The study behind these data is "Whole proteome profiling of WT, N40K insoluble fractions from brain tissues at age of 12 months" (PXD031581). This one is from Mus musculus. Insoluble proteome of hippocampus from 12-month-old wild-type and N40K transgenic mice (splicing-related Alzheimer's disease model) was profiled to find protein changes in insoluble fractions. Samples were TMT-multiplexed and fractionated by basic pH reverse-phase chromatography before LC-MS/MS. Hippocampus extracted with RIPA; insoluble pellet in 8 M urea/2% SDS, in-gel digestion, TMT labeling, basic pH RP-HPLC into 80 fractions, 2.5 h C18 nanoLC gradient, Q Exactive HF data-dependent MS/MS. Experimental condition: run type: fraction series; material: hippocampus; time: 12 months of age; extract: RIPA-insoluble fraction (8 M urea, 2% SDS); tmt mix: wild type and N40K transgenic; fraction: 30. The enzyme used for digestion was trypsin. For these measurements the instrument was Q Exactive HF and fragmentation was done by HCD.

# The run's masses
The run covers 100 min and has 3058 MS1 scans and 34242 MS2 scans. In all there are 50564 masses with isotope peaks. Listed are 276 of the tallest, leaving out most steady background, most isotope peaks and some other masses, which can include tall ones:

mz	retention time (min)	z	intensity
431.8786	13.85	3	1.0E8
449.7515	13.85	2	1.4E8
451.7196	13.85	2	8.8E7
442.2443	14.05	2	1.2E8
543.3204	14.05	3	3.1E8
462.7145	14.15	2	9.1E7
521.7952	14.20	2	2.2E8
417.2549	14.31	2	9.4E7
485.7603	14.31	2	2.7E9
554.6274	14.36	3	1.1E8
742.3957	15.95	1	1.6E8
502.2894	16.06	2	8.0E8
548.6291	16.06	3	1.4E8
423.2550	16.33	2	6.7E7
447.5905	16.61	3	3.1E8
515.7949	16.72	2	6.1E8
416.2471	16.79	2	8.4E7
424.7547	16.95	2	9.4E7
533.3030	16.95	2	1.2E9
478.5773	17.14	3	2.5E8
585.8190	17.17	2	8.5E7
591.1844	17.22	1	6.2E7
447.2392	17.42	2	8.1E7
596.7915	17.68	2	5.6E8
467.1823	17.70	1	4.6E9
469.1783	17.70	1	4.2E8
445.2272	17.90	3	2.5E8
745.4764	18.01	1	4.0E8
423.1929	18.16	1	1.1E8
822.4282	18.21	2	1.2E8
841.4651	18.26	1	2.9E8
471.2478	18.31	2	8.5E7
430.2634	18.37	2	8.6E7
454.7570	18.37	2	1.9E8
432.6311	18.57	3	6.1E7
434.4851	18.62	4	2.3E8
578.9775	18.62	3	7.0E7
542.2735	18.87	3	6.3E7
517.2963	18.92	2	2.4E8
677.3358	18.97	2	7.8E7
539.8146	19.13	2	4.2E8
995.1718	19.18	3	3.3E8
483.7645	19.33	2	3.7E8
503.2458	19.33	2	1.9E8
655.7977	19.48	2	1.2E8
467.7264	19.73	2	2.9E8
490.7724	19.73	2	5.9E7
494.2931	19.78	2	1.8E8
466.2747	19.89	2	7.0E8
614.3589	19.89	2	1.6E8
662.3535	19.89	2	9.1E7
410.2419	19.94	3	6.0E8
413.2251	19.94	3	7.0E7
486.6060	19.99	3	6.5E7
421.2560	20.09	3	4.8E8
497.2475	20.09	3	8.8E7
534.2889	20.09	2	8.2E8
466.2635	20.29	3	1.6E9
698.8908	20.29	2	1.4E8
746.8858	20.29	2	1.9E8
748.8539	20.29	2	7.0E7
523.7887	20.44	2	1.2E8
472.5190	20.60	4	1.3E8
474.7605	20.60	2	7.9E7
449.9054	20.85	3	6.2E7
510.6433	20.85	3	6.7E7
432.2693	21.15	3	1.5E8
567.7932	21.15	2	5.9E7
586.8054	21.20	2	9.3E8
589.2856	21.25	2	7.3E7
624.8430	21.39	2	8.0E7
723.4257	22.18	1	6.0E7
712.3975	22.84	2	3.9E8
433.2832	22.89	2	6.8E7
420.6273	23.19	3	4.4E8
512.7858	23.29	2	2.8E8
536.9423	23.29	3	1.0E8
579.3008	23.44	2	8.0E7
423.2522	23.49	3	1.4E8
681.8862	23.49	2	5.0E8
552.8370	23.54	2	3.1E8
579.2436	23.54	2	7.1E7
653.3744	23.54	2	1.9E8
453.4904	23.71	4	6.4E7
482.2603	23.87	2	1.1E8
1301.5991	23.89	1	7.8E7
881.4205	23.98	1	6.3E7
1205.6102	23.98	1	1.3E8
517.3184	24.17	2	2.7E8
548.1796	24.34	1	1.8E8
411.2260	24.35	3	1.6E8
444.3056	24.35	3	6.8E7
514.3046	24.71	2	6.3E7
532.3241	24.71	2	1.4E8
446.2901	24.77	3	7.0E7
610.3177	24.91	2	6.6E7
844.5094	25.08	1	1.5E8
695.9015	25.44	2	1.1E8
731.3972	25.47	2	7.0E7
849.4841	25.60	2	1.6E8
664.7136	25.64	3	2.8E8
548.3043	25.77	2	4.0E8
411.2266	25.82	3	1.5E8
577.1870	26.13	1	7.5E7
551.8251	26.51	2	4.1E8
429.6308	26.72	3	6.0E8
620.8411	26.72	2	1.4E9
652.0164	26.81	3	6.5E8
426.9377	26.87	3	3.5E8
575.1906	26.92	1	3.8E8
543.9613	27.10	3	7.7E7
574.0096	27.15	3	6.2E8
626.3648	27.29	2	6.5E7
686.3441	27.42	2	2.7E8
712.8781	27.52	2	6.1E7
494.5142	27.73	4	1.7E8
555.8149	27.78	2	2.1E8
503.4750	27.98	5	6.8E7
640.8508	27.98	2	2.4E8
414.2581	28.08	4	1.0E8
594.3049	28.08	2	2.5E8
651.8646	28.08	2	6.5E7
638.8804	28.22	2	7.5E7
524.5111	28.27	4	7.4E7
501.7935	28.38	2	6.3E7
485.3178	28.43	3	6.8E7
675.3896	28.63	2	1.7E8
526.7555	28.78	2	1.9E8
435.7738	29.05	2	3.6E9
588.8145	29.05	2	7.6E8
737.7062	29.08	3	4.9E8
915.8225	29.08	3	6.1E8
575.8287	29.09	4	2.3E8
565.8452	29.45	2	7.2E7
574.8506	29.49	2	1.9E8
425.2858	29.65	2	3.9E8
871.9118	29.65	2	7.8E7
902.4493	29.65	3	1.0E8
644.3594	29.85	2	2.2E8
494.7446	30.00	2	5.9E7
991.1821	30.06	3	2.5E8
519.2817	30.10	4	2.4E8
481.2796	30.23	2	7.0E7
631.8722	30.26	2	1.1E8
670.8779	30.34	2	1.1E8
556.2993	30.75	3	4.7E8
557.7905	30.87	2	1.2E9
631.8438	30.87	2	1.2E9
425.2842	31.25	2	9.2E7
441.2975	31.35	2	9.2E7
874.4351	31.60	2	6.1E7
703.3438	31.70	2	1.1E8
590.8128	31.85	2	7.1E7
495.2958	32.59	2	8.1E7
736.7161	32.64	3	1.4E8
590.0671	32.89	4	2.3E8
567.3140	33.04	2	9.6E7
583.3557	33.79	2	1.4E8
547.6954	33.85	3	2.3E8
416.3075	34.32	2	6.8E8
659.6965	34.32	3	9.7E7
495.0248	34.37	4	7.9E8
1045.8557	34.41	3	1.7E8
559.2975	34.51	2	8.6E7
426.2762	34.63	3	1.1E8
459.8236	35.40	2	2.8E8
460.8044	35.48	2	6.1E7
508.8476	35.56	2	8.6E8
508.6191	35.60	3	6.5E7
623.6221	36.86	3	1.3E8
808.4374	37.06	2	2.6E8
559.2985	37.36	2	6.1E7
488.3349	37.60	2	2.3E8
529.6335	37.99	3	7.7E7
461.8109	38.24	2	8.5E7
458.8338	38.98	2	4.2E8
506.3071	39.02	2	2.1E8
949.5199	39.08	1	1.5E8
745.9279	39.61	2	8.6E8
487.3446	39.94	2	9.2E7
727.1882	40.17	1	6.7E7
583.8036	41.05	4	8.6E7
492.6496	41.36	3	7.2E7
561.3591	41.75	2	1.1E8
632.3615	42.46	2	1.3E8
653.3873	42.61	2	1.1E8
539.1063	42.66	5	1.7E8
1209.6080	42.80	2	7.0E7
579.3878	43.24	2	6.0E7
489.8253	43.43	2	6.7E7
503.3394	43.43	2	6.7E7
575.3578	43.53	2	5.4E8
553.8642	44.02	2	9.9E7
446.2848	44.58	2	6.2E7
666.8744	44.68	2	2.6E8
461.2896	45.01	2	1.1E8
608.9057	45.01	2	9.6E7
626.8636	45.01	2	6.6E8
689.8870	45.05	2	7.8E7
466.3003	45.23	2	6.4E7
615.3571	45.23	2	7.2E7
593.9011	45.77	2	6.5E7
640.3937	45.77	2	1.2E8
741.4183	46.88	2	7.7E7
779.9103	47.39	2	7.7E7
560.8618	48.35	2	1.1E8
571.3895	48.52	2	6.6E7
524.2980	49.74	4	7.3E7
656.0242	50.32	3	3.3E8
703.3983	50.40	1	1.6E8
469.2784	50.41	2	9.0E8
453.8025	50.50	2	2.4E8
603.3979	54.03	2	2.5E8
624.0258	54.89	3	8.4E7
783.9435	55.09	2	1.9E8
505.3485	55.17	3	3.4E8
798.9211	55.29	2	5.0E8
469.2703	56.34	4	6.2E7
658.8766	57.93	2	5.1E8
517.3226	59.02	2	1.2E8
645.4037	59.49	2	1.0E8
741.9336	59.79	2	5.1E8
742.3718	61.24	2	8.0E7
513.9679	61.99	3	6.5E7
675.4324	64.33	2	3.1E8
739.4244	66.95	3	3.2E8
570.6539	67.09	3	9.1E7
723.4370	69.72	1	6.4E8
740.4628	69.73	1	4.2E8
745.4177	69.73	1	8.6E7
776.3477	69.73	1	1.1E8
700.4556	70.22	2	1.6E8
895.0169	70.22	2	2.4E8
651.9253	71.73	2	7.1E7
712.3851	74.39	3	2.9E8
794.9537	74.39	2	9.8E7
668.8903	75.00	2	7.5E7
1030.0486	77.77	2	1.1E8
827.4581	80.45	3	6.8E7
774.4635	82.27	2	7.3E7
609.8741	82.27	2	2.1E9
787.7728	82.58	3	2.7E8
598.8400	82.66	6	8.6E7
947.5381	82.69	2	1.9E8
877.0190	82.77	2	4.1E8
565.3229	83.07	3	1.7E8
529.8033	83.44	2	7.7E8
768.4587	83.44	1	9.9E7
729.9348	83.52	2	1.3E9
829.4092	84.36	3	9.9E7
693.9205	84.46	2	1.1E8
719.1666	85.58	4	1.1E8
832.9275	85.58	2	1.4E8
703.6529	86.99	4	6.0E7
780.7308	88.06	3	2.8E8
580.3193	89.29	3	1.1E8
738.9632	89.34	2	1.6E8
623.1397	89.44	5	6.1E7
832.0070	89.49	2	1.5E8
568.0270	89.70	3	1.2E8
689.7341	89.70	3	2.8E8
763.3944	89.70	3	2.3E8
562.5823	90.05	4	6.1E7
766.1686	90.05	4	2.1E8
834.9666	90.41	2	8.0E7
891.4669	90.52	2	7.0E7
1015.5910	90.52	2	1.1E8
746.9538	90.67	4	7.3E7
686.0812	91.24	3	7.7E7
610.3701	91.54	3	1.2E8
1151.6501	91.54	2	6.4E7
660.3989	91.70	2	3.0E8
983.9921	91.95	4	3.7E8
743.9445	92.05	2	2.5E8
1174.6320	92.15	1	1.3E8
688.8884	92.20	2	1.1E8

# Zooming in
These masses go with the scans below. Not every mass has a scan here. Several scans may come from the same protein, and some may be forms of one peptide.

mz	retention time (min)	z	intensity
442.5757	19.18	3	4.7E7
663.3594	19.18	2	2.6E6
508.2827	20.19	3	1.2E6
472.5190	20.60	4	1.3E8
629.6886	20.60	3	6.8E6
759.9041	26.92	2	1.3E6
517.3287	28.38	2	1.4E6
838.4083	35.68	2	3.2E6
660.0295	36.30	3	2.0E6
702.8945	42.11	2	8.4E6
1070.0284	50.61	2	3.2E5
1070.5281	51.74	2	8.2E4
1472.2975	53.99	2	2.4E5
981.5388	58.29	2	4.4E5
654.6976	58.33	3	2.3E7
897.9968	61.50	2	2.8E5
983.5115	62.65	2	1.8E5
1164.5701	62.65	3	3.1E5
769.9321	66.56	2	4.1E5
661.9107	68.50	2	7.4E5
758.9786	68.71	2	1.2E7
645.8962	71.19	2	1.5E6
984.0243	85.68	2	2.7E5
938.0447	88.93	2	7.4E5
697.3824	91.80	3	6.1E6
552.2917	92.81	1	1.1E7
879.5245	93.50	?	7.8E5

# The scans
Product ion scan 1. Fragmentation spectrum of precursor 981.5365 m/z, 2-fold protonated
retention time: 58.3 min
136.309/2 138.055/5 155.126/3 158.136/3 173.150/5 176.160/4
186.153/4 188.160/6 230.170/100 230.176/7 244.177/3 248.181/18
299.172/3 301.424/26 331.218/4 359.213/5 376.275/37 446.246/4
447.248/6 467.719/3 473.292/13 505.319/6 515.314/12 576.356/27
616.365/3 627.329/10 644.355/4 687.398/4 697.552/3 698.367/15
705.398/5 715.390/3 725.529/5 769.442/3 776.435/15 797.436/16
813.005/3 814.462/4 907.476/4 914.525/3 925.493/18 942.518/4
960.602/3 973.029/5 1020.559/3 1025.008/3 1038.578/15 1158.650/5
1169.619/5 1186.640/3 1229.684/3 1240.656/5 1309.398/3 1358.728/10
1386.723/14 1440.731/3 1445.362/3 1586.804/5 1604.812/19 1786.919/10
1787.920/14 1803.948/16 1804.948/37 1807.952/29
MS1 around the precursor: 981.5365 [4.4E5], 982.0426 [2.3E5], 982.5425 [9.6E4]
Peak assignments: tag ion 230.17, internal AVQ 299.17, a1 331.22, b1 359.21, y1 376.28, y2 505.32, b2 515.31, y3 576.36, a3 616.37, b3-NH3 627.33, b3 644.36, a4 687.40, b4-NH3 698.37, y4 705.40, b4 715.39, y5 776.44, b5-NH3 797.44, b5 814.46, y6 907.48, a6 914.53, b6-NH3 925.49, b6 942.52, precursor-NH3++ 973.03, y7 1020.56, b7-NH3 1038.58, a8 1158.65, b8-NH3 1169.62, b8 1186.64, y9-H2O 1229.68, b9-NH3 1240.66, a10 1358.73, b10 1386.72, b11-NH3 1440.73, b12 1586.80
First choice: [+229.1629]-EREAVQLMAEAEK[+229.1629] (good, 90%)

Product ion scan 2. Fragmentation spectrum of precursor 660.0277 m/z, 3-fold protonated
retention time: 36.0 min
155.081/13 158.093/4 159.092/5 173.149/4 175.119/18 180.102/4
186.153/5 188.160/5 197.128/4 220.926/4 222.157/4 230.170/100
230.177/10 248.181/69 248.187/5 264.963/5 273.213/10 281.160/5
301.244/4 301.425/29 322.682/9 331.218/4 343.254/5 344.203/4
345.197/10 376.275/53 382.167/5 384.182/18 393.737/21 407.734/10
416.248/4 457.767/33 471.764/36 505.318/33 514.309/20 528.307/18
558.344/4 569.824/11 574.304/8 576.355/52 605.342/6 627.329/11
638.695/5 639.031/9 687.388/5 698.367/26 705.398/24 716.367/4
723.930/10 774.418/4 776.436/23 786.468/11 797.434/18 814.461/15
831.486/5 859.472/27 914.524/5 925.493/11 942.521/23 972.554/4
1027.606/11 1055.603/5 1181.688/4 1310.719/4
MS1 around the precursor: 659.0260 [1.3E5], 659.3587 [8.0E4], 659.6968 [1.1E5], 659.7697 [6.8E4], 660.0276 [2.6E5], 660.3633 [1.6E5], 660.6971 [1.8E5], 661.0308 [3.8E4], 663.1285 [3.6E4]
Against scan 1, the neutral mass is about 16.00 Da heavier. Recurring here: scan 1's b5, b6, y1, y2, y3, y4 and y5.
Peak assignments: tag ion 230.17, b3++ 322.68, a1 331.22, y1 376.28, b5++ 407.73, b6++ 471.76, y2 505.32, b7++ 528.31, y3-H2O 558.34, y3 576.36, b3-NH3 627.33, precursor-CH4SO+++ 638.70, precursor-CH4SO+++ M+1 639.03, y4-H2O 687.39, b4-NH3 698.37, y4 705.40, y5 776.44, a5 786.47, b5-NH3 797.43, b5 814.46, y6-CH4SO 859.47, a6 914.52, b6-NH3 925.49, b6 942.52, y7-CH4SO 972.55, a7 1027.61, b7 1055.60
First choice: [+229.1629]-EREAVQLM[+15.9949]AEAEK[+229.1629] (firm, 98%)

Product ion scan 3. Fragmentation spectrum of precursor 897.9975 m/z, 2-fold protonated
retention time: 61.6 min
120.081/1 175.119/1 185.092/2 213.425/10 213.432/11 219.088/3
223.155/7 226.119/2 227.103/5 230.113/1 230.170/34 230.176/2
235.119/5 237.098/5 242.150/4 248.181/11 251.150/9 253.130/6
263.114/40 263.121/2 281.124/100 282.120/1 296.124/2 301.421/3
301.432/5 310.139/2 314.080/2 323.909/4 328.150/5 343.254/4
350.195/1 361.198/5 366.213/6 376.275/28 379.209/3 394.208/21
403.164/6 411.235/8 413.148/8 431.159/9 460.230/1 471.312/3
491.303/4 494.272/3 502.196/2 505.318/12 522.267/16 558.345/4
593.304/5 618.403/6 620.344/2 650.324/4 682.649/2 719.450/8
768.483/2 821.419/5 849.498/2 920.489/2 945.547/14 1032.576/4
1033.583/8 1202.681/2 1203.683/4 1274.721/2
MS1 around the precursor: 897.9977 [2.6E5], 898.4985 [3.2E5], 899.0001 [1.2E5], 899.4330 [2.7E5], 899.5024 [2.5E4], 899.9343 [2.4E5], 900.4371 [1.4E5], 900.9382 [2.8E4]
Peak assignments: internal SP 185.09, internal HL-CO 223.16, internal PE 227.10, tag ion 230.17, internal LQ 242.15, internal HL 251.15, a2 253.13, b2-H2O 263.11, b2 281.12, internal PET-H2O 310.14, internal PET 328.15, a3 366.21, y1 376.28, internal HLQ 379.21, b3 394.21, a4 494.27, y2 505.32, b4 522.27, b5 593.30, y3 618.40, b6 650.32, y4 719.45, y6 945.55, y7 1032.58, y9 1202.68
First choice: [+42.0106]-THLQAGLSPETLEK[+229.1629] (firm, 99%)

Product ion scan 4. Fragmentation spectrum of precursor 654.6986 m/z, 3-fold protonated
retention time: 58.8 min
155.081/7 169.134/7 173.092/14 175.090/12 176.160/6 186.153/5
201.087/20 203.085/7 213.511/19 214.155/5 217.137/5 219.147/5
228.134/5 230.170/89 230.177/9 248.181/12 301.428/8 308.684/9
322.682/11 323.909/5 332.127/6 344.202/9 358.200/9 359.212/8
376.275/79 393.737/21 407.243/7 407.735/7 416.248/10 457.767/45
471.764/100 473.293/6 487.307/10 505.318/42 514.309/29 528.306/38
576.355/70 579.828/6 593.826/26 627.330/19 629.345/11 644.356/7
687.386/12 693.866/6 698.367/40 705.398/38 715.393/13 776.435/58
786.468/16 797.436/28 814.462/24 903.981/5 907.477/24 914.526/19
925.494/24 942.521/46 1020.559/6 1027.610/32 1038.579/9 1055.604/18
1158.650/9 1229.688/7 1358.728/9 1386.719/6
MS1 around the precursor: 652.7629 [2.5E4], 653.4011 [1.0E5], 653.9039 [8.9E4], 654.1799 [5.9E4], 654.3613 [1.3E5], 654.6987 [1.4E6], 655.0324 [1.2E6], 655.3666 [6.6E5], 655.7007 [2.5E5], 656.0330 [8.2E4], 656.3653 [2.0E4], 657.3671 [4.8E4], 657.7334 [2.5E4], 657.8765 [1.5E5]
The same neutral mass as scan 1, at another charge and at about the same time. Recurring here: that scan's b10, y1, y2, y3, y4, y5, y6 and y7.
Peak assignments: internal EA-CO 173.09, internal MA-CO 175.09, internal EA 201.09, internal MA 203.09, internal VQ 228.13, tag ion 230.17, b3++ 322.68, internal MAE 332.13, b4++ 358.20, b1 359.21, y1 376.28, b5++ 407.74, b6++ 471.76, y2-H2O 487.31, y2 505.32, b7++ 528.31, y3 576.36, b8++ 593.83, b3-NH3 627.33, b9++ 629.35, b3 644.36, y4-H2O 687.39, b10++ 693.87, b4-NH3 698.37, y4 705.40, b4 715.39, y5 776.44, a5 786.47, b5-NH3 797.44, b5 814.46, y6 907.48, a6 914.53, b6-NH3 925.49, b6 942.52, y7 1020.56, a7 1027.61, b7-NH3 1038.58, b7 1055.60, a10 1358.73, b10 1386.72
First choice: [+229.1629]-EREAVQLMAEAEK[+229.1629] (firm, 99%)

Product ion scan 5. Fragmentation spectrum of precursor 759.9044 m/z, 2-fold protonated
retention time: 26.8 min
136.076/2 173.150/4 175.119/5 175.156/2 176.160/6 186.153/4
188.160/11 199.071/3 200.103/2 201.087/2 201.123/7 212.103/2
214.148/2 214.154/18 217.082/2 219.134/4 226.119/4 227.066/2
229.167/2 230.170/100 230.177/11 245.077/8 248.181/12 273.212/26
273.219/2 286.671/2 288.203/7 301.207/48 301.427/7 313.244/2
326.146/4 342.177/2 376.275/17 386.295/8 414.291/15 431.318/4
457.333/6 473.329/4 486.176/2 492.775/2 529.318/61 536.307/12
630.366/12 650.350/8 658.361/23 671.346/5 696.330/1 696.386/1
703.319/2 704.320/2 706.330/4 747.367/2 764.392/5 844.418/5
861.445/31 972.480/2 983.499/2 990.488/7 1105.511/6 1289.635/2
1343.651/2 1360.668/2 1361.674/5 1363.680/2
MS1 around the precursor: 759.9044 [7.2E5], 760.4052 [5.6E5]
Peak assignments: internal PN 212.10, internal DE-CO 217.08, internal DE-H2O 227.07, tag ion 230.17, internal DE 245.08, a1 273.21, b1 301.21, internal PNN 326.15, y1 376.28, a2 386.30, b2 414.29, internal PNNC[+57.0215] 486.18, b3 529.32, y2 536.31, a4 630.37, y3 650.35, b4 658.36, y4-NH3 747.37, y4 764.39, y5-NH3 844.42, y5 861.45, y6-H2O 972.48, b7 983.50, y6 990.49, y7 1105.51
First choice: [+229.1629]-AIDEPNNC[+57.0215]K[+229.1629] (firm, 99%)

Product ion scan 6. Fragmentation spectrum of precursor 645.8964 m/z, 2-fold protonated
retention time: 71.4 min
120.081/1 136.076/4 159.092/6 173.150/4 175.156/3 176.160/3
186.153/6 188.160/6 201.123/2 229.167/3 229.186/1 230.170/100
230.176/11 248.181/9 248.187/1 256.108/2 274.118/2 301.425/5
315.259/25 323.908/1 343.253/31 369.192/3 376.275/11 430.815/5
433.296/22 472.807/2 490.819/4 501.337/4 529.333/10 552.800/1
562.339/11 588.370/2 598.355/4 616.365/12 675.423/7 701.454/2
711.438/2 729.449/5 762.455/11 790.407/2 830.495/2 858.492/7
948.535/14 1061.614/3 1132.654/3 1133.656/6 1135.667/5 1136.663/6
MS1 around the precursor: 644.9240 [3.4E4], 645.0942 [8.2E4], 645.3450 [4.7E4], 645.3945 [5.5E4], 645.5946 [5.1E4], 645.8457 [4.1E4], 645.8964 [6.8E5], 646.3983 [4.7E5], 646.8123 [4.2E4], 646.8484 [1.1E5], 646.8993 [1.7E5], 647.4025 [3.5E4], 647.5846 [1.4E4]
Peak assignments: immonium W 159.09, internal SL 201.12, tag ion 230.17, internal WS-H2O 256.11, internal WS 274.12, a1 315.26, b1 343.25, y1 376.28, y2 433.30, a2 501.34, b2 529.33, y3 562.34, a3 588.37, b3-H2O 598.36, b3 616.37, y4 675.42, a4 701.45, b4-H2O 711.44, b4 729.45, y5 762.46, a5 830.50, b5 858.49, y6 948.54
First choice: [+229.1629]-IWSLEGK[+229.1629] (firm, 99%)

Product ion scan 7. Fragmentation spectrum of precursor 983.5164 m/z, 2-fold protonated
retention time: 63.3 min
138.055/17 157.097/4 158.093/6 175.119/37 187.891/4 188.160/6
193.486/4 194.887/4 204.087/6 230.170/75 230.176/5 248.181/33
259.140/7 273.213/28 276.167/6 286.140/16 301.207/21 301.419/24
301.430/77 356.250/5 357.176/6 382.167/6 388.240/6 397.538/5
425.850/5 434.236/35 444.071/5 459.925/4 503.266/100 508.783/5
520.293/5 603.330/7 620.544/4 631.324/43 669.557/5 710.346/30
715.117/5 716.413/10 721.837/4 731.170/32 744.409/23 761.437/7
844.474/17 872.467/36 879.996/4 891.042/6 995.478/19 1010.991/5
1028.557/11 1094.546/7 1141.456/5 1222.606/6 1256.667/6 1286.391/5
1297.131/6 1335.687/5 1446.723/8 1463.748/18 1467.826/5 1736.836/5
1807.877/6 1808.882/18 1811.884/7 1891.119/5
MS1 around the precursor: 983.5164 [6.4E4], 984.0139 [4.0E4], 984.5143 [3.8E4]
Peak assignments: internal VG 157.10, y1-NH3 158.09, y1 175.12, tag ion 230.17, y2-NH3 259.14, a1 273.21, y2 276.17, internal GVE 286.14, b1 301.21, internal DQL 357.18, b2 388.24, y4 434.24, b3 503.27, a4 603.33, b4 631.32, y6 710.35, a5 716.41, b5 744.41, a6 844.47, b6 872.47, y9 995.48, b8 1028.56, y10 1094.55, y11 1222.61, b10 1256.67, y12 1335.69, y13-NH3 1446.72, y13 1463.75
First choice: [+229.1629]-ASDQLQVGVEFEASTR (good, 90%)

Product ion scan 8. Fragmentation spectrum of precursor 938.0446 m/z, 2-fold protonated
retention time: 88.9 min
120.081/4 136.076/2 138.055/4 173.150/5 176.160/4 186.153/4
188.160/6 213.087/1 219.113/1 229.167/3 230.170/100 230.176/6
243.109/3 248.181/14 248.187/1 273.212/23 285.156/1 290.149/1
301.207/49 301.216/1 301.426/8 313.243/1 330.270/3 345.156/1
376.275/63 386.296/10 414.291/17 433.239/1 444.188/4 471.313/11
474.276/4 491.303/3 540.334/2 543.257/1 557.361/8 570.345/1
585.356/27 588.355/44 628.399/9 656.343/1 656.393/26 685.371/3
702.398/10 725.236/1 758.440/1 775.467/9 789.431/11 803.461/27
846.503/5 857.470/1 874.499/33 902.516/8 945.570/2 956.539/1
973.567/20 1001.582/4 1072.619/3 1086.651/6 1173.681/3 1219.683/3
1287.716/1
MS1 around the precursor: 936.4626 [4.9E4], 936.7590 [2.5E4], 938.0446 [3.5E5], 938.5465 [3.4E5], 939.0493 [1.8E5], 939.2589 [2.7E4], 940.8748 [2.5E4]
Peak assignments: immonium F 120.08, internal PD 213.09, internal AF 219.11, tag ion 230.17, internal GNA 243.11, a1 273.21, internal IGN 285.16, internal AFA 290.15, b1 301.21, y1 376.28, a2 386.30, b2 414.29, b3 471.31, y2-NH3 474.28, y2 491.30, a4 557.36, y3-H2O 570.35, b4 585.36, y3 588.36, a5 628.40, b5 656.39, y4-NH3 685.37, y4 702.40, a6 775.47, y5 789.43, b6 803.46, a7 846.50, b7-NH3 857.47, b7 874.50, y6 902.52, a8 945.57, b8-NH3 956.54, b8 973.57, y7 1001.58, y8 1072.62, b9 1086.65, b10 1173.68, y9 1219.68, b11 1287.72
First choice: [+229.1629]-AIGNAFAVLSNPDK[+229.1629] (firm, 99%)

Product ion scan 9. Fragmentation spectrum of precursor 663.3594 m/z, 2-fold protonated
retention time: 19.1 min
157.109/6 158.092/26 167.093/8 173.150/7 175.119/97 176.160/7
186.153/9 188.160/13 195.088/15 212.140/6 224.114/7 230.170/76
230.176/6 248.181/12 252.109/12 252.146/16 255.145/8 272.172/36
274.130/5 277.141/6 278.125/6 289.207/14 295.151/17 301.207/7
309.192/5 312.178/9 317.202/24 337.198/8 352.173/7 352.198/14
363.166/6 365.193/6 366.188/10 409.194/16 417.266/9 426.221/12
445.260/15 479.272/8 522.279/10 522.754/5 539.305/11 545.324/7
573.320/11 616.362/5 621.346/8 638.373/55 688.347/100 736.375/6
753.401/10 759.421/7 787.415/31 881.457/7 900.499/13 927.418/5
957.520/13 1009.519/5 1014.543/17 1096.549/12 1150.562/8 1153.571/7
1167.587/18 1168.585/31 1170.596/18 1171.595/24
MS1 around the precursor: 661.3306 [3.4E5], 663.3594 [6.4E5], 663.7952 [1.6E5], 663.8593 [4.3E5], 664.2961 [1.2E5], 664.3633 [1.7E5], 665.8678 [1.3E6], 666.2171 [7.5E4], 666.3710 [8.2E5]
Peak assignments: y1-H2O 157.11, y1-NH3 158.09, internal GH-CO 167.09, y1 175.12, internal GH 195.09, tag ion 230.17, internal GGH 252.11, a1 289.21, y2-NH3 295.15, y2 312.18, b1 317.20, y3-NH3 352.17, internal LGGH 365.19, y4-NH3 409.19, a2 417.27, y4 426.22, b2 445.26, y5-NH3 522.28, y5 539.31, a3 545.32, b3 573.32, y6-NH3 621.35, y6 638.37, b4 688.35, y7-NH3 736.38, y7 753.40, a5 759.42, b5 787.42, y8 881.46, b6 900.50, b7 957.52, y9 1009.52, b8 1014.54
First choice: [+229.1629]-SQQDVLGGHR (firm, 99%)

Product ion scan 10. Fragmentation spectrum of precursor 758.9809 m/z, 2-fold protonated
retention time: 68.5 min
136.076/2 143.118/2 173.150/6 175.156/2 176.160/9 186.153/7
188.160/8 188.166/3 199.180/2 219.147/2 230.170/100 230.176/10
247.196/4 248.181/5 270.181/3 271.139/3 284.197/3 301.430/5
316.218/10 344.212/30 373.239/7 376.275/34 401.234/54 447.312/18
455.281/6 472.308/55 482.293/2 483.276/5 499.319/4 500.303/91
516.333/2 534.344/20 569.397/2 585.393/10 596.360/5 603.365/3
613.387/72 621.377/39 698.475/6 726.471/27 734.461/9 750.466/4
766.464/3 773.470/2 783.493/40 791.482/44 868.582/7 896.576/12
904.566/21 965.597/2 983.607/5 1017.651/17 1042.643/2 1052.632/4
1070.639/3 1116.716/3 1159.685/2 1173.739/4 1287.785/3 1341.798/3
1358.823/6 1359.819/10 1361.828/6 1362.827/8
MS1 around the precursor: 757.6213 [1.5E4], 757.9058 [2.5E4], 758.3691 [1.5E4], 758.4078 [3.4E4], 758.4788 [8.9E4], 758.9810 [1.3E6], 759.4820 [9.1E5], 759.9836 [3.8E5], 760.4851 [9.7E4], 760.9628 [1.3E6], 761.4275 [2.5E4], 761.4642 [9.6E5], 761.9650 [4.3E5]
Peak assignments: tag ion 230.17, internal GVL 270.18, internal LLG 284.20, a1 316.22, b1 344.21, a2 373.24, y1 376.28, b2 401.23, y2 447.31, a3 472.31, b3-H2O 482.29, b3-NH3 483.28, b3 500.30, y3-H2O 516.33, y3 534.34, a4 585.39, b4-NH3 596.36, y4-H2O 603.37, b4 613.39, y4 621.38, a5 698.48, b5 726.47, y5 734.46, precursor-NH3++ 750.47, b6-NH3 766.46, y6-H2O 773.47, b6 783.49, y6 791.48, a7 868.58, b7 896.58, y7 904.57, b8-H2O 965.60, b8 983.61, y8 1017.65, a9 1042.64, b9-H2O 1052.63, b9 1070.64, y9 1116.72, y10 1173.74
First choice: [+229.1629]-NGVLLGISSAK[+229.1629] (firm, 99%)

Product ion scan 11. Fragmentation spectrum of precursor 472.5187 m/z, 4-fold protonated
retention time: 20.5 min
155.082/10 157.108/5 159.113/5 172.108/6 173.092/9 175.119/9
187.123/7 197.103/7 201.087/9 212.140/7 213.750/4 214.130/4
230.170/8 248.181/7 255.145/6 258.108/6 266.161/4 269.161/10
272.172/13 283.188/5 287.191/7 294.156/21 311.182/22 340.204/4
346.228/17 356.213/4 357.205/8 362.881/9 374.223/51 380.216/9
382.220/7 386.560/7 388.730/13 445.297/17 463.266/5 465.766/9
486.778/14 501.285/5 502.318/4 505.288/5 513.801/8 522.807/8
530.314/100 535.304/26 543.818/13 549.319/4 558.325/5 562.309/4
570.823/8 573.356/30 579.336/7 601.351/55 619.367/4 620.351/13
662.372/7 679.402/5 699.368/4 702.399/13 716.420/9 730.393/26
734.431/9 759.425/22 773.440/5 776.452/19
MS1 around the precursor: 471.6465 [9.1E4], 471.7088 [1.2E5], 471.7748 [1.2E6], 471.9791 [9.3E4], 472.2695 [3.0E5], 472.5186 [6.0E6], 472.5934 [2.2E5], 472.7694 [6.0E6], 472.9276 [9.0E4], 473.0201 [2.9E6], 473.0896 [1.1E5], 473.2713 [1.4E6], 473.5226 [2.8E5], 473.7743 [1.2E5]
Peak assignments: internal PG 155.08, y1-H2O 157.11, internal AE-CO 173.09, y1 175.12, internal AE 201.09, internal GR 214.13, tag ion 230.17, y2-NH3 255.15, internal GAE 258.11, y2 272.17, b1 287.19, internal PGR 311.18, y6++ 340.20, a2 346.23, b2-H2O 356.21, y10+++ 362.88, b2 374.22, y7-NH3++ 380.22, internal APGR 382.22, y11+++ 386.56, y7++ 388.73, a3 445.30, y9-NH3++ 486.78, a4 502.32, y15+++ 505.29, b4 530.31, y10-NH3++ 535.30, y10++ 543.82, internal PGRPPG 562.31, y11-NH3++ 570.82, a5 573.36, y11++ 579.34, b5 601.35, y6-NH3 662.37, y6 679.40, y14-NH3++ 699.37, a6 702.40, b6 730.39, y7-NH3 759.43, y7 776.45
First choice: [+229.1629]-GSVGAEAPGRPPGPRPR (firm, 99%)

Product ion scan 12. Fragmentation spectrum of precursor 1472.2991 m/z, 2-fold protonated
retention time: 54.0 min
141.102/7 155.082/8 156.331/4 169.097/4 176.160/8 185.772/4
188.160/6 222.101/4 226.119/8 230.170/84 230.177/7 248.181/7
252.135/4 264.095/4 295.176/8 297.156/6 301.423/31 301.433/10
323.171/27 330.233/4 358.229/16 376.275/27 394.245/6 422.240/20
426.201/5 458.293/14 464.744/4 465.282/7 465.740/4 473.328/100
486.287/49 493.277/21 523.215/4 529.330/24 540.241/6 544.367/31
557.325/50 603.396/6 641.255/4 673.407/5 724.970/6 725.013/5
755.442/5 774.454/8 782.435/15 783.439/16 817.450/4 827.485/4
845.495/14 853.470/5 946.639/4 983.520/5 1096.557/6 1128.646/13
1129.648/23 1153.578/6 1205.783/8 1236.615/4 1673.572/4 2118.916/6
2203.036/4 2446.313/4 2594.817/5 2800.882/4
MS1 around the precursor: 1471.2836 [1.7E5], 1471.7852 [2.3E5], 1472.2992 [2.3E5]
Peak assignments: internal AP-CO 141.10, internal GP 155.08, internal AP 169.10, internal PQ 226.12, tag ion 230.17, internal PGP 252.14, internal APQ 297.16, internal GPAP 323.17, a1 330.23, b1 358.23, y1 376.28, internal PGPAV 422.24, internal PQAE 426.20, a3 458.29, y2 473.33, b3 486.29, internal PGPAVA 493.28, a4 529.33, internal PQAEN 540.24, y3 544.37, b4 557.33, y4 673.41, y5 774.45, b6 782.44, b6 M+1 783.44, y6-H2O 827.49, y6 845.50, b7 853.47, b9 1096.56, y9 1128.65, y9 M+1 1129.65, b10 1153.58
First choice: [+229.1629]-QGAAPQAENGPAPGPAVAPSVATEAPK[+229.1629] via the M+2 peak (firm, 99%)

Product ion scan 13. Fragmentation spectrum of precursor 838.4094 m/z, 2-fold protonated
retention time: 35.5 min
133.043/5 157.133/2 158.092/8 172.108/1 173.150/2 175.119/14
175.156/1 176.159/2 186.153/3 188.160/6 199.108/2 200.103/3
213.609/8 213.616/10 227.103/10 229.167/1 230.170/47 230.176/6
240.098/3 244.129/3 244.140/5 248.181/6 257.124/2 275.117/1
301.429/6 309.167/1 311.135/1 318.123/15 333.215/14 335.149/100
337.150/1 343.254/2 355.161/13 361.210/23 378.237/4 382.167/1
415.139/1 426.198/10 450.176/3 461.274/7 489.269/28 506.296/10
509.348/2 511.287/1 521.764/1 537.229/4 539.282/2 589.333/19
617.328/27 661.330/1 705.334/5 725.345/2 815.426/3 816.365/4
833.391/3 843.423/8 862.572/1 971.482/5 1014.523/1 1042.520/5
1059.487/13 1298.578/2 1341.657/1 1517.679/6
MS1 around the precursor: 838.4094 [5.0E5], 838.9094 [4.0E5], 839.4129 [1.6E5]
Peak assignments: immonium C(cam) 133.04, y1-NH3 158.09, internal QA-CO 172.11, y1 175.12, internal PE-CO 199.11, internal QA 200.10, internal PE 227.10, tag ion 230.17, internal QQ 257.12, y2-NH3 318.12, a1 333.22, y2 335.15, internal QPE-H2O 337.15, internal QPE 355.16, b1 361.21, internal PEQA 426.20, y3 450.18, a2 461.27, b2 489.27, internal PEQAL 539.28, a3 589.33, b3 617.33, y6 705.33, a5 815.43, y7-NH3 816.37, y7 833.39, b5 843.42, b6 971.48, a7 1014.52, b7 1042.52, y9 1059.49, y11-NH3 1298.58, b10 1341.66
First choice: [+229.1629]-MQQPEQALADC[+57.0215]R (firm, 99%)

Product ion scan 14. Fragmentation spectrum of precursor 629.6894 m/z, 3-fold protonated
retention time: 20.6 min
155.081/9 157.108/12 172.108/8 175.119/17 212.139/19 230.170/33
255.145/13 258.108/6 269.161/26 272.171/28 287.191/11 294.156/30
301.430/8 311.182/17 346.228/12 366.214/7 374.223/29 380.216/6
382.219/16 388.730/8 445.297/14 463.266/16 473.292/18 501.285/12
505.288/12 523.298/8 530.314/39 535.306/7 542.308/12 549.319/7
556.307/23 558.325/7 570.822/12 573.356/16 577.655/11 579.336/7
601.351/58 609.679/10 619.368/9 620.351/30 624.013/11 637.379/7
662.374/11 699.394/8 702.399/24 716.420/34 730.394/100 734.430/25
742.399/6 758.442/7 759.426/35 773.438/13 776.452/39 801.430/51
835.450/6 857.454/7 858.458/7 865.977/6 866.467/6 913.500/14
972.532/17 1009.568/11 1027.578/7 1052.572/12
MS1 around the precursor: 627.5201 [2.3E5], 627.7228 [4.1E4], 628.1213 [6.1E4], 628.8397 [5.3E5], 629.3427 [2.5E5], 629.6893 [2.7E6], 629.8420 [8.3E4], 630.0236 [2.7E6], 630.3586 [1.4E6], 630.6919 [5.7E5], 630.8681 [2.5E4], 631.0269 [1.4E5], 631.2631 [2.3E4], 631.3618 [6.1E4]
The same neutral mass as scan 11, at another charge and at about the same time. Shared peaks include that scan's b4, b5, b6, y1, y2, y7, y7++ and y11++.
Peak assignments: internal PG 155.08, y1-H2O 157.11, y1 175.12, tag ion 230.17, y2-NH3 255.15, internal GAE 258.11, y2 272.17, b1 287.19, internal PGR 311.18, a2 346.23, b2 374.22, y7-NH3++ 380.22, internal APGR 382.22, y7++ 388.73, a3 445.30, b3 473.29, internal PGRPP 505.29, b4 530.31, y10-NH3++ 535.31, b10++ 556.31, y11-NH3++ 570.82, a5 573.36, y11++ 579.34, b5 601.35, precursor-NH3+++ 624.01, y6-NH3 662.37, a6 702.40, b6 730.39, y7-NH3 759.43, a7 773.44, y7 776.45, b7 801.43
First choice: [+229.1629]-GSVGAEAPGRPPGPRPR (firm, 99%)

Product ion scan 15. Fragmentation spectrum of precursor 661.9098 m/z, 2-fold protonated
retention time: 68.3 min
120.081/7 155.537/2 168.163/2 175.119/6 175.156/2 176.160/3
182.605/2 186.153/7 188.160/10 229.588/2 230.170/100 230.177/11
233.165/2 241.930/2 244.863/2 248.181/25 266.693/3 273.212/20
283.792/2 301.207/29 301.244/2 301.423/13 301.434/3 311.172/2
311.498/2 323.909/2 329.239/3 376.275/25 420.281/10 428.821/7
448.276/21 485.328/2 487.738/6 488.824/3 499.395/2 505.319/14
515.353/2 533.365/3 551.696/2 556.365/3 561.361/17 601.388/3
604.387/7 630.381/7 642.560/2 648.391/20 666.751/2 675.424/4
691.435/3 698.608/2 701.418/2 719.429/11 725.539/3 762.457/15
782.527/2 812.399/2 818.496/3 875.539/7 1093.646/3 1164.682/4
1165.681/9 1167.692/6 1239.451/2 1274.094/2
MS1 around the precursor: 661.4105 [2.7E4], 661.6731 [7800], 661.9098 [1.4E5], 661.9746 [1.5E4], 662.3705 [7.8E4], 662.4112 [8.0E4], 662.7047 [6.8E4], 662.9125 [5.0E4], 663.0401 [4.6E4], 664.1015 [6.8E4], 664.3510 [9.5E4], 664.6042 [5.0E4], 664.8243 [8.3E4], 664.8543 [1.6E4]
Peak assignments: immonium F 120.08, tag ion 230.17, a1 273.21, b1 301.21, y1 376.28, a2 420.28, b2 448.28, y2 505.32, a3 533.37, b3 561.36, y3 604.39, b4-H2O 630.38, b4 648.39, y4 675.42, a5 691.44, b5-H2O 701.42, b5 719.43, y5 762.46, b6 818.50, y6 875.54
First choice: [+229.1629]-AFLSAVEK[+229.1629] (firm, 99%)

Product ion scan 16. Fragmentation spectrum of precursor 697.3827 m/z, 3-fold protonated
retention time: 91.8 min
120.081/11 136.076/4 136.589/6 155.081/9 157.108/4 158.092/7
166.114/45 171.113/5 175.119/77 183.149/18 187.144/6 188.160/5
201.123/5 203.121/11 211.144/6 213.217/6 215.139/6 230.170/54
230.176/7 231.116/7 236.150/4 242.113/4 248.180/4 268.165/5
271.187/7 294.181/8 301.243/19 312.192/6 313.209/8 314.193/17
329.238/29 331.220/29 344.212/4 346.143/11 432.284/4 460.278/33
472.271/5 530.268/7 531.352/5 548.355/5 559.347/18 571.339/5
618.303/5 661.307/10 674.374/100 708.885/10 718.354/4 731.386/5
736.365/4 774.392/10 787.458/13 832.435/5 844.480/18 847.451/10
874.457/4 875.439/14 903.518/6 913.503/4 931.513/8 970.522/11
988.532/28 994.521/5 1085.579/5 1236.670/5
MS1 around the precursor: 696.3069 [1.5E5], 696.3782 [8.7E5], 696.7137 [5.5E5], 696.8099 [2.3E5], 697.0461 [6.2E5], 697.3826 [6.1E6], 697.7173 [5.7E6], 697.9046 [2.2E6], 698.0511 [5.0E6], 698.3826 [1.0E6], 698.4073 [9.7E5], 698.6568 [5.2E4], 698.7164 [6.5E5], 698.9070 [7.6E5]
Peak assignments: internal GP 155.08, y1-H2O 157.11, y1-NH3 158.09, y2++ 166.11, internal LG 171.11, y1 175.12, internal PL-CO 183.15, internal LT-CO 187.14, internal MV-CO 203.12, internal PL 211.14, internal LT 215.14, tag ion 230.17, internal MV 231.12, internal SGP 242.11, internal GPL 268.17, internal PLT-H2O 294.18, a1 301.24, internal PLT 312.19, y2-H2O 313.21, y2-NH3 314.19, b1 329.24, y2 331.22, internal MVD 346.14, a2 432.28, b2 460.28, y4-NH3 530.27, a3 531.35, b3 559.35, y5-NH3 661.31, b4 674.37, y13++ 708.89, y6-NH3 774.39, b5 787.46, b6 844.48, y7-H2O 874.46, y7-NH3 875.44, a7 903.52, b7-H2O 913.50, b7 931.51, b8-H2O 970.52, b8 988.53, b9 1085.58
First choice: [+229.1629]-VMVDLGSGPLTLMTDRR (firm, 99%)

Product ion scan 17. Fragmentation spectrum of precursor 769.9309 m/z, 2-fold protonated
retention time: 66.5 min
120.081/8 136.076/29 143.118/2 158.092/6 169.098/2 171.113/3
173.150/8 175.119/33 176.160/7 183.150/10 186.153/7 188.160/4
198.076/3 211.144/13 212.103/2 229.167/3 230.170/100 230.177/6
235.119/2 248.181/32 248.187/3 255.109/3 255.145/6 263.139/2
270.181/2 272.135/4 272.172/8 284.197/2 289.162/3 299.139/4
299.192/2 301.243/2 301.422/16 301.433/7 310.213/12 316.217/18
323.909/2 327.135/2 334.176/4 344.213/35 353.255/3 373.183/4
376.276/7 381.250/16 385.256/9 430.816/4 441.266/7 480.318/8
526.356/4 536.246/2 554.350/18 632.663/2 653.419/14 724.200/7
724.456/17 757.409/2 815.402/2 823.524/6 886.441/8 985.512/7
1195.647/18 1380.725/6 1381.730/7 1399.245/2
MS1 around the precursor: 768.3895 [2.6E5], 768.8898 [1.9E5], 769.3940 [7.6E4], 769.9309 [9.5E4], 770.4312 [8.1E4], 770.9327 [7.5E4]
Peak assignments: immonium Y 136.08, y1-NH3 158.09, y1 175.12, tag ion 230.17, internal VAV 270.18, y2-NH3 272.14, internal LVA 284.20, y2 289.16, internal PLV 310.21, a1 316.22, internal AVY 334.18, b1 344.21, y3-NH3 373.18, internal PLVA 381.25, b2 441.27, internal PLVAV 480.32, a3 526.36, y4-NH3 536.25, b3 554.35, b4 653.42, b5 724.46, y6 815.40, b6 823.52, y7 886.44, y8 985.51, y10 1195.65
First choice: [+229.1629]-NPLVAVYYTNR (firm, 99%)

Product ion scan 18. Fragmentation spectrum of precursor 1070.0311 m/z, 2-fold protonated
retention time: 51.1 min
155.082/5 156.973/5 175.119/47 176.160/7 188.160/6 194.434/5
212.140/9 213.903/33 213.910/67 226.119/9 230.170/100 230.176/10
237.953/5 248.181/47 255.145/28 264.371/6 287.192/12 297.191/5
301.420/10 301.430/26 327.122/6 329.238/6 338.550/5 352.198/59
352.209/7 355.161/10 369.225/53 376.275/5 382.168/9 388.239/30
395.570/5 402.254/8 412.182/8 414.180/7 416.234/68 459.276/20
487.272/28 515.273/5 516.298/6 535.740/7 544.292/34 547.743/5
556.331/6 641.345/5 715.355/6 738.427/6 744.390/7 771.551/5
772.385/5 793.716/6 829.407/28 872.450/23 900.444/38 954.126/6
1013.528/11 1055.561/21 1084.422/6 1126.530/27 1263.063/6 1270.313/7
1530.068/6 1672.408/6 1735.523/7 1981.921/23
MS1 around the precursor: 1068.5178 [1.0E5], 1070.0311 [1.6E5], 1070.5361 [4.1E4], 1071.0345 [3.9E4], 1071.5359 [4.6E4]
Peak assignments: internal GP 155.08, y1 175.12, internal AGP 226.12, tag ion 230.17, y2-NH3 255.15, b1 287.19, y3-NH3 352.20, internal EAGP 355.16, y3 369.23, a2 388.24, b2 416.23, a3 459.28, b3 487.27, a4 516.30, b4 544.29, b5 641.35, y6 715.36, a6 744.39, b6 772.39, b7 829.41, a8 872.45, b8 900.44, b9 1013.53, y11 1126.53
First choice: [+229.1629]-GEAGPMGAIGPAGEC[+57.0215]SVPPR (firm, 99%)

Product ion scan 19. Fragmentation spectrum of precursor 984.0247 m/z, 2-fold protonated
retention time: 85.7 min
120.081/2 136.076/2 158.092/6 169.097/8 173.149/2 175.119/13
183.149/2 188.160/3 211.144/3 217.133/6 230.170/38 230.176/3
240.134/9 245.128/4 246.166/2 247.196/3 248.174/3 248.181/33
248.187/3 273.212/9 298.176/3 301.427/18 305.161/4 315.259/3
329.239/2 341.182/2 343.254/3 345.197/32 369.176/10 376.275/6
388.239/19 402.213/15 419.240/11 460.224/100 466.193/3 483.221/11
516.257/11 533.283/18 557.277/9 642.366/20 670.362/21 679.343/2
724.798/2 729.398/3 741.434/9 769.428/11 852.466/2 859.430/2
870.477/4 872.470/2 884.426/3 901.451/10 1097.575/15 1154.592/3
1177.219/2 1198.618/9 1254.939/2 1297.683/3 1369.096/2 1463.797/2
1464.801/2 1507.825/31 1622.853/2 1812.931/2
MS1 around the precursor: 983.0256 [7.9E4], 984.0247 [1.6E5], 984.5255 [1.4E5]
Peak assignments: immonium F 120.08, y1-NH3 158.09, internal PA 169.10, y1 175.12, internal PL-CO 183.15, internal PL 211.14, internal PF-CO 217.13, tag ion 230.17, internal PAA 240.13, internal PF 245.13, internal VTP 298.18, y2-NH3 305.16, b1 345.20, internal PAAE 369.18, y3-NH3 402.21, y3 419.24, b2 460.22, internal PAAEN 483.22, y4-NH3 516.26, y4 533.28, b3 557.28, a4 642.37, b4 670.36, a5 741.43, b5 769.43, b6-H2O 852.47, b6 870.48, y8-NH3 884.43, y8 901.45, y10 1097.58, y11 1198.62, y12 1297.68, y14 1507.83, y15 1622.85
First choice: [+229.1629]-DDPLVTPVPAAENPFR (firm, 99%)

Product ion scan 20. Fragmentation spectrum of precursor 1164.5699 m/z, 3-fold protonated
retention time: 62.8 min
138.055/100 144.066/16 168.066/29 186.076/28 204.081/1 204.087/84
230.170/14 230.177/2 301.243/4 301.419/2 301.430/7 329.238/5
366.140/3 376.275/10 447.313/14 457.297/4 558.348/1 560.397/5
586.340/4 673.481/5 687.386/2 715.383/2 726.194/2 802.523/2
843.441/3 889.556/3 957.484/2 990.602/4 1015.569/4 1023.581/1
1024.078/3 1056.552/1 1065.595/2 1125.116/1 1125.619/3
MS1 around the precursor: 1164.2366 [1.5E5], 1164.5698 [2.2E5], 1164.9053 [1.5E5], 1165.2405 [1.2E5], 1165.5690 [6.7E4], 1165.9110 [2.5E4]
Peak assignments: oxonium HexNAc fragment 138.06, oxonium HexNAc fragment 144.07, oxonium HexNAc-2H2O 168.07, oxonium HexNAc-H2O 186.08, oxonium HexNAc 204.09, tag ion 230.17, a1 301.24, b1 329.24, oxonium HexHexNAc 366.14, y1 376.28, y2 447.31, b2 457.30, a3 558.35, y3 560.40, b3 586.34, y4 673.48, a4 687.39, b4 715.38, y5 802.52, b5 843.44, y6 889.56, b6 957.48, y7 990.60, Y0++ 1023.58, b7 1056.55, Y1++ 1125.12
First choice: [+229.1629]-VQEEQNVTSELIAK[+229.1629] plus an N-glycan near 1445 Da; its composition is open, taking the precursor as the M+1 isotope peak (good, 90%)

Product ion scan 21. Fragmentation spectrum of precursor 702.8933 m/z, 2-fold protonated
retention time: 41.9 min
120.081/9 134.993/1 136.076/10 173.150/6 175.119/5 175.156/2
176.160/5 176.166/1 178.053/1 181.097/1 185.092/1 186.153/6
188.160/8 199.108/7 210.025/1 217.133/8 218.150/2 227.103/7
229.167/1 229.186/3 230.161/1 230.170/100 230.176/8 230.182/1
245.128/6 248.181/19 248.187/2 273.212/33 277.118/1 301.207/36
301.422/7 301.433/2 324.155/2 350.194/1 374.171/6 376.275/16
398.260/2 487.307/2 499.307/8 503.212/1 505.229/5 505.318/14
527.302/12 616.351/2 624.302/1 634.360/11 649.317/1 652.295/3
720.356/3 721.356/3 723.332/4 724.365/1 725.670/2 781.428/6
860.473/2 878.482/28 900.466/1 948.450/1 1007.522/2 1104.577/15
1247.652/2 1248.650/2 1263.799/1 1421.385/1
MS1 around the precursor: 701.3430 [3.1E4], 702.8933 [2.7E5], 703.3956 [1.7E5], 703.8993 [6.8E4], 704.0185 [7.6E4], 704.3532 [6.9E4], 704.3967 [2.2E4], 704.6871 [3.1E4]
Peak assignments: immonium F 120.08, internal PE-CO 199.11, internal PF-CO 217.13, internal PE 227.10, tag ion 230.17, internal PF 245.13, a1 273.21, internal FE 277.12, b1 301.21, internal PEP 324.16, internal EPF 374.17, y1 376.28, b2 398.26, y2-H2O 487.31, a3 499.31, internal EPFE 503.21, y2 505.32, b3 527.30, y3-H2O 616.35, y3 634.36, y4 781.43, y5-H2O 860.47, y5 878.48, b6 900.47, y6 1007.52, y7 1104.58
First choice: [+229.1629]-APEPFEEK[+229.1629] (firm, 99%)

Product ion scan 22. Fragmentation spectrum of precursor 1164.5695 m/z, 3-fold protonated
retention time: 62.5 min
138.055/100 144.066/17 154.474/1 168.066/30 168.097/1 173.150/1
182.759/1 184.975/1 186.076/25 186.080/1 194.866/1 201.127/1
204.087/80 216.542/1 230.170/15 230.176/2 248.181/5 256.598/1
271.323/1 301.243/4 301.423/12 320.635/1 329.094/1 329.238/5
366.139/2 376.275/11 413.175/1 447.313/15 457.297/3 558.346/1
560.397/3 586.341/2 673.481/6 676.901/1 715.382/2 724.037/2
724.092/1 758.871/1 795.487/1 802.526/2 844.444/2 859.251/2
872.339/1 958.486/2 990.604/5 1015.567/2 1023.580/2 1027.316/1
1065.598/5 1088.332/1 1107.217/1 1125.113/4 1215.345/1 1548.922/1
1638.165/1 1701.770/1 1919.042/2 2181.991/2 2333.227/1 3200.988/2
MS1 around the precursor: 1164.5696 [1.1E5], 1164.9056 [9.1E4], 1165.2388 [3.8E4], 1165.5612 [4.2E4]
Peak assignments: oxonium HexNAc fragment 138.06, oxonium HexNAc fragment 144.07, oxonium HexNAc-2H2O 168.07, oxonium HexNAc-H2O 186.08, oxonium HexNAc 204.09, tag ion 230.17, a1 301.24, b1 329.24, oxonium HexHexNAc 366.14, y1 376.28, y2 447.31, b2 457.30, a3 558.35, y3 560.40, b3 586.34, y4 673.48, b4 715.38, y5 802.53, y7 990.60, Y0++ 1023.58, Y1++ 1125.11
First choice: [+229.1629]-VQEEQNVTSELIAK[+229.1629] plus an N-glycan near 1445 Da; its composition is open, taking the precursor as the M+1 isotope peak (good, 90%)

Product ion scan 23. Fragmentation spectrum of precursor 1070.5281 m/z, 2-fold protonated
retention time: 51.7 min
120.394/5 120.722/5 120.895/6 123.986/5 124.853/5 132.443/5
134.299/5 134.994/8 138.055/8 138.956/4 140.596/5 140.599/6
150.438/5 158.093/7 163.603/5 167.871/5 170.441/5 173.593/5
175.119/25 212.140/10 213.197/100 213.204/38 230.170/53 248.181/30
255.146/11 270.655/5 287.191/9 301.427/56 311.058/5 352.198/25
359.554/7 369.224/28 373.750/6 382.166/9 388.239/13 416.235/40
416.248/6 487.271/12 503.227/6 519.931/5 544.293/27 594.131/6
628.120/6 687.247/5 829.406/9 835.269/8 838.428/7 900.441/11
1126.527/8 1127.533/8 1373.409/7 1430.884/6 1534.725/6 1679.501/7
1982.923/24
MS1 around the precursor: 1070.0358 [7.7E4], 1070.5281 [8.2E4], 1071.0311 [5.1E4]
Peak assignments: y1-NH3 158.09, y1 175.12, tag ion 230.17, y2-NH3 255.15, b1 287.19, y3-NH3 352.20, y3 369.22, a2 388.24, b2 416.24, b3 487.27, b4 544.29, b7 829.41, b8 900.44, y11 1126.53, y11 M+1 1127.53
First choice: [+229.1629]-GEAGPMGAIGPAGEC[+57.0215]SVPPR via the M+1 peak (good, 90%)

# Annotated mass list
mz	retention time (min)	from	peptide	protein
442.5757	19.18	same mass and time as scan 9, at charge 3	[+229.1629]-SQQDVLGGHR	Lama1
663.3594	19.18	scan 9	[+229.1629]-SQQDVLGGHR	Lama1
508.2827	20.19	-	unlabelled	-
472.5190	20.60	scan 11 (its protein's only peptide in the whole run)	[+229.1629]-GSVGAEAPGRPPGPRPR	Dlg3 (rests on one peptide)
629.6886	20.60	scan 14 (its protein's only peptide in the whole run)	[+229.1629]-GSVGAEAPGRPPGPRPR	Dlg3 (rests on one peptide)
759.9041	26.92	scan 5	[+229.1629]-AIDEPNNC[+57.0215]K[+229.1629]	Trpc5
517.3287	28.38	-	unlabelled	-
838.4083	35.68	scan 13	[+229.1629]-MQQPEQALADC[+57.0215]R	Stub1
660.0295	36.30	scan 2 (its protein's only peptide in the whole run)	[+229.1629]-EREAVQLM[+15.9949]AEAEK[+229.1629]	Napb (rests on one peptide)
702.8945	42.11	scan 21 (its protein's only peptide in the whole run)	[+229.1629]-APEPFEEK[+229.1629]	Mrpl2 (rests on one peptide)
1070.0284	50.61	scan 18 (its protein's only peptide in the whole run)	[+229.1629]-GEAGPMGAIGPAGEC[+57.0215]SVPPR	C1qtnf5 (rests on one peptide)
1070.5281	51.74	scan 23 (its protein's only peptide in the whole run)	[+229.1629]-GEAGPMGAIGPAGEC[+57.0215]SVPPR via the M+1 peak	C1qtnf5 (rests on one peptide)
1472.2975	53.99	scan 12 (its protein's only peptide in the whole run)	[+229.1629]-QGAAPQAENGPAPGPAVAPSVATEAPK[+229.1629] via the M+2 peak	Sart3 (rests on one peptide)
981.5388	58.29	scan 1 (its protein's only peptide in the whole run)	[+229.1629]-EREAVQLMAEAEK[+229.1629]	Napb (rests on one peptide)
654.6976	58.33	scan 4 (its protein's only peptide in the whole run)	[+229.1629]-EREAVQLMAEAEK[+229.1629]	Napb (rests on one peptide)
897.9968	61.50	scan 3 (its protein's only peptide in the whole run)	[+42.0106]-THLQAGLSPETLEK[+229.1629]	Clvs2 (rests on one peptide)
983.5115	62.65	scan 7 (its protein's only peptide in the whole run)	[+229.1629]-ASDQLQVGVEFEASTR	Tomm40 (rests on one peptide)
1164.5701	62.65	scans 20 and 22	[+229.1629]-VQEEQNVTSELIAK[+229.1629] plus an N-glycan near 1445 Da; its composition is open, taking the precursor as the M+1 isotope peak	Lama1
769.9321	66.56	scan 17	[+229.1629]-NPLVAVYYTNR	Stub1
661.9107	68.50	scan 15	[+229.1629]-AFLSAVEK[+229.1629]	Trpc5
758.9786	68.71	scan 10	[+229.1629]-NGVLLGISSAK[+229.1629]	Lama1
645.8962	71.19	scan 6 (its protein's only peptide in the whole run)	[+229.1629]-IWSLEGK[+229.1629]	Wdr12 (rests on one peptide)
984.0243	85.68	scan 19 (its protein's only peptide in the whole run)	[+229.1629]-DDPLVTPVPAAENPFR	Gng8 (rests on one peptide)
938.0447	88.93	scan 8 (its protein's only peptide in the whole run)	[+229.1629]-AIGNAFAVLSNPDK[+229.1629]	Dnajc18 (rests on one peptide)
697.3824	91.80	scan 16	[+229.1629]-VMVDLGSGPLTLMTDRR	Lama1
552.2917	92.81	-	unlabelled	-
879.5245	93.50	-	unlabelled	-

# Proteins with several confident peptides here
- Scans 5 and 15: 2 peptides of Short transient receptor potential channel 5 (Trpc5, Q9QX29). These scans cover residues 35-42 and 546-554 of its 975 residues.
- Scans 9, 10, 16, 20 and 22: 4 peptides of Laminin subunit alpha-1 (Lama1, P19137). These scans cover residues 548-557, 1806-1819, 2372-2388 and 2934-2944 of its 3083 residues.
- Scans 13 and 17: 2 peptides of E3 ubiquitin-protein ligase CHIP (Stub1, Q9WUD1). These scans cover residues 57-67 and 74-85 of its 304 residues.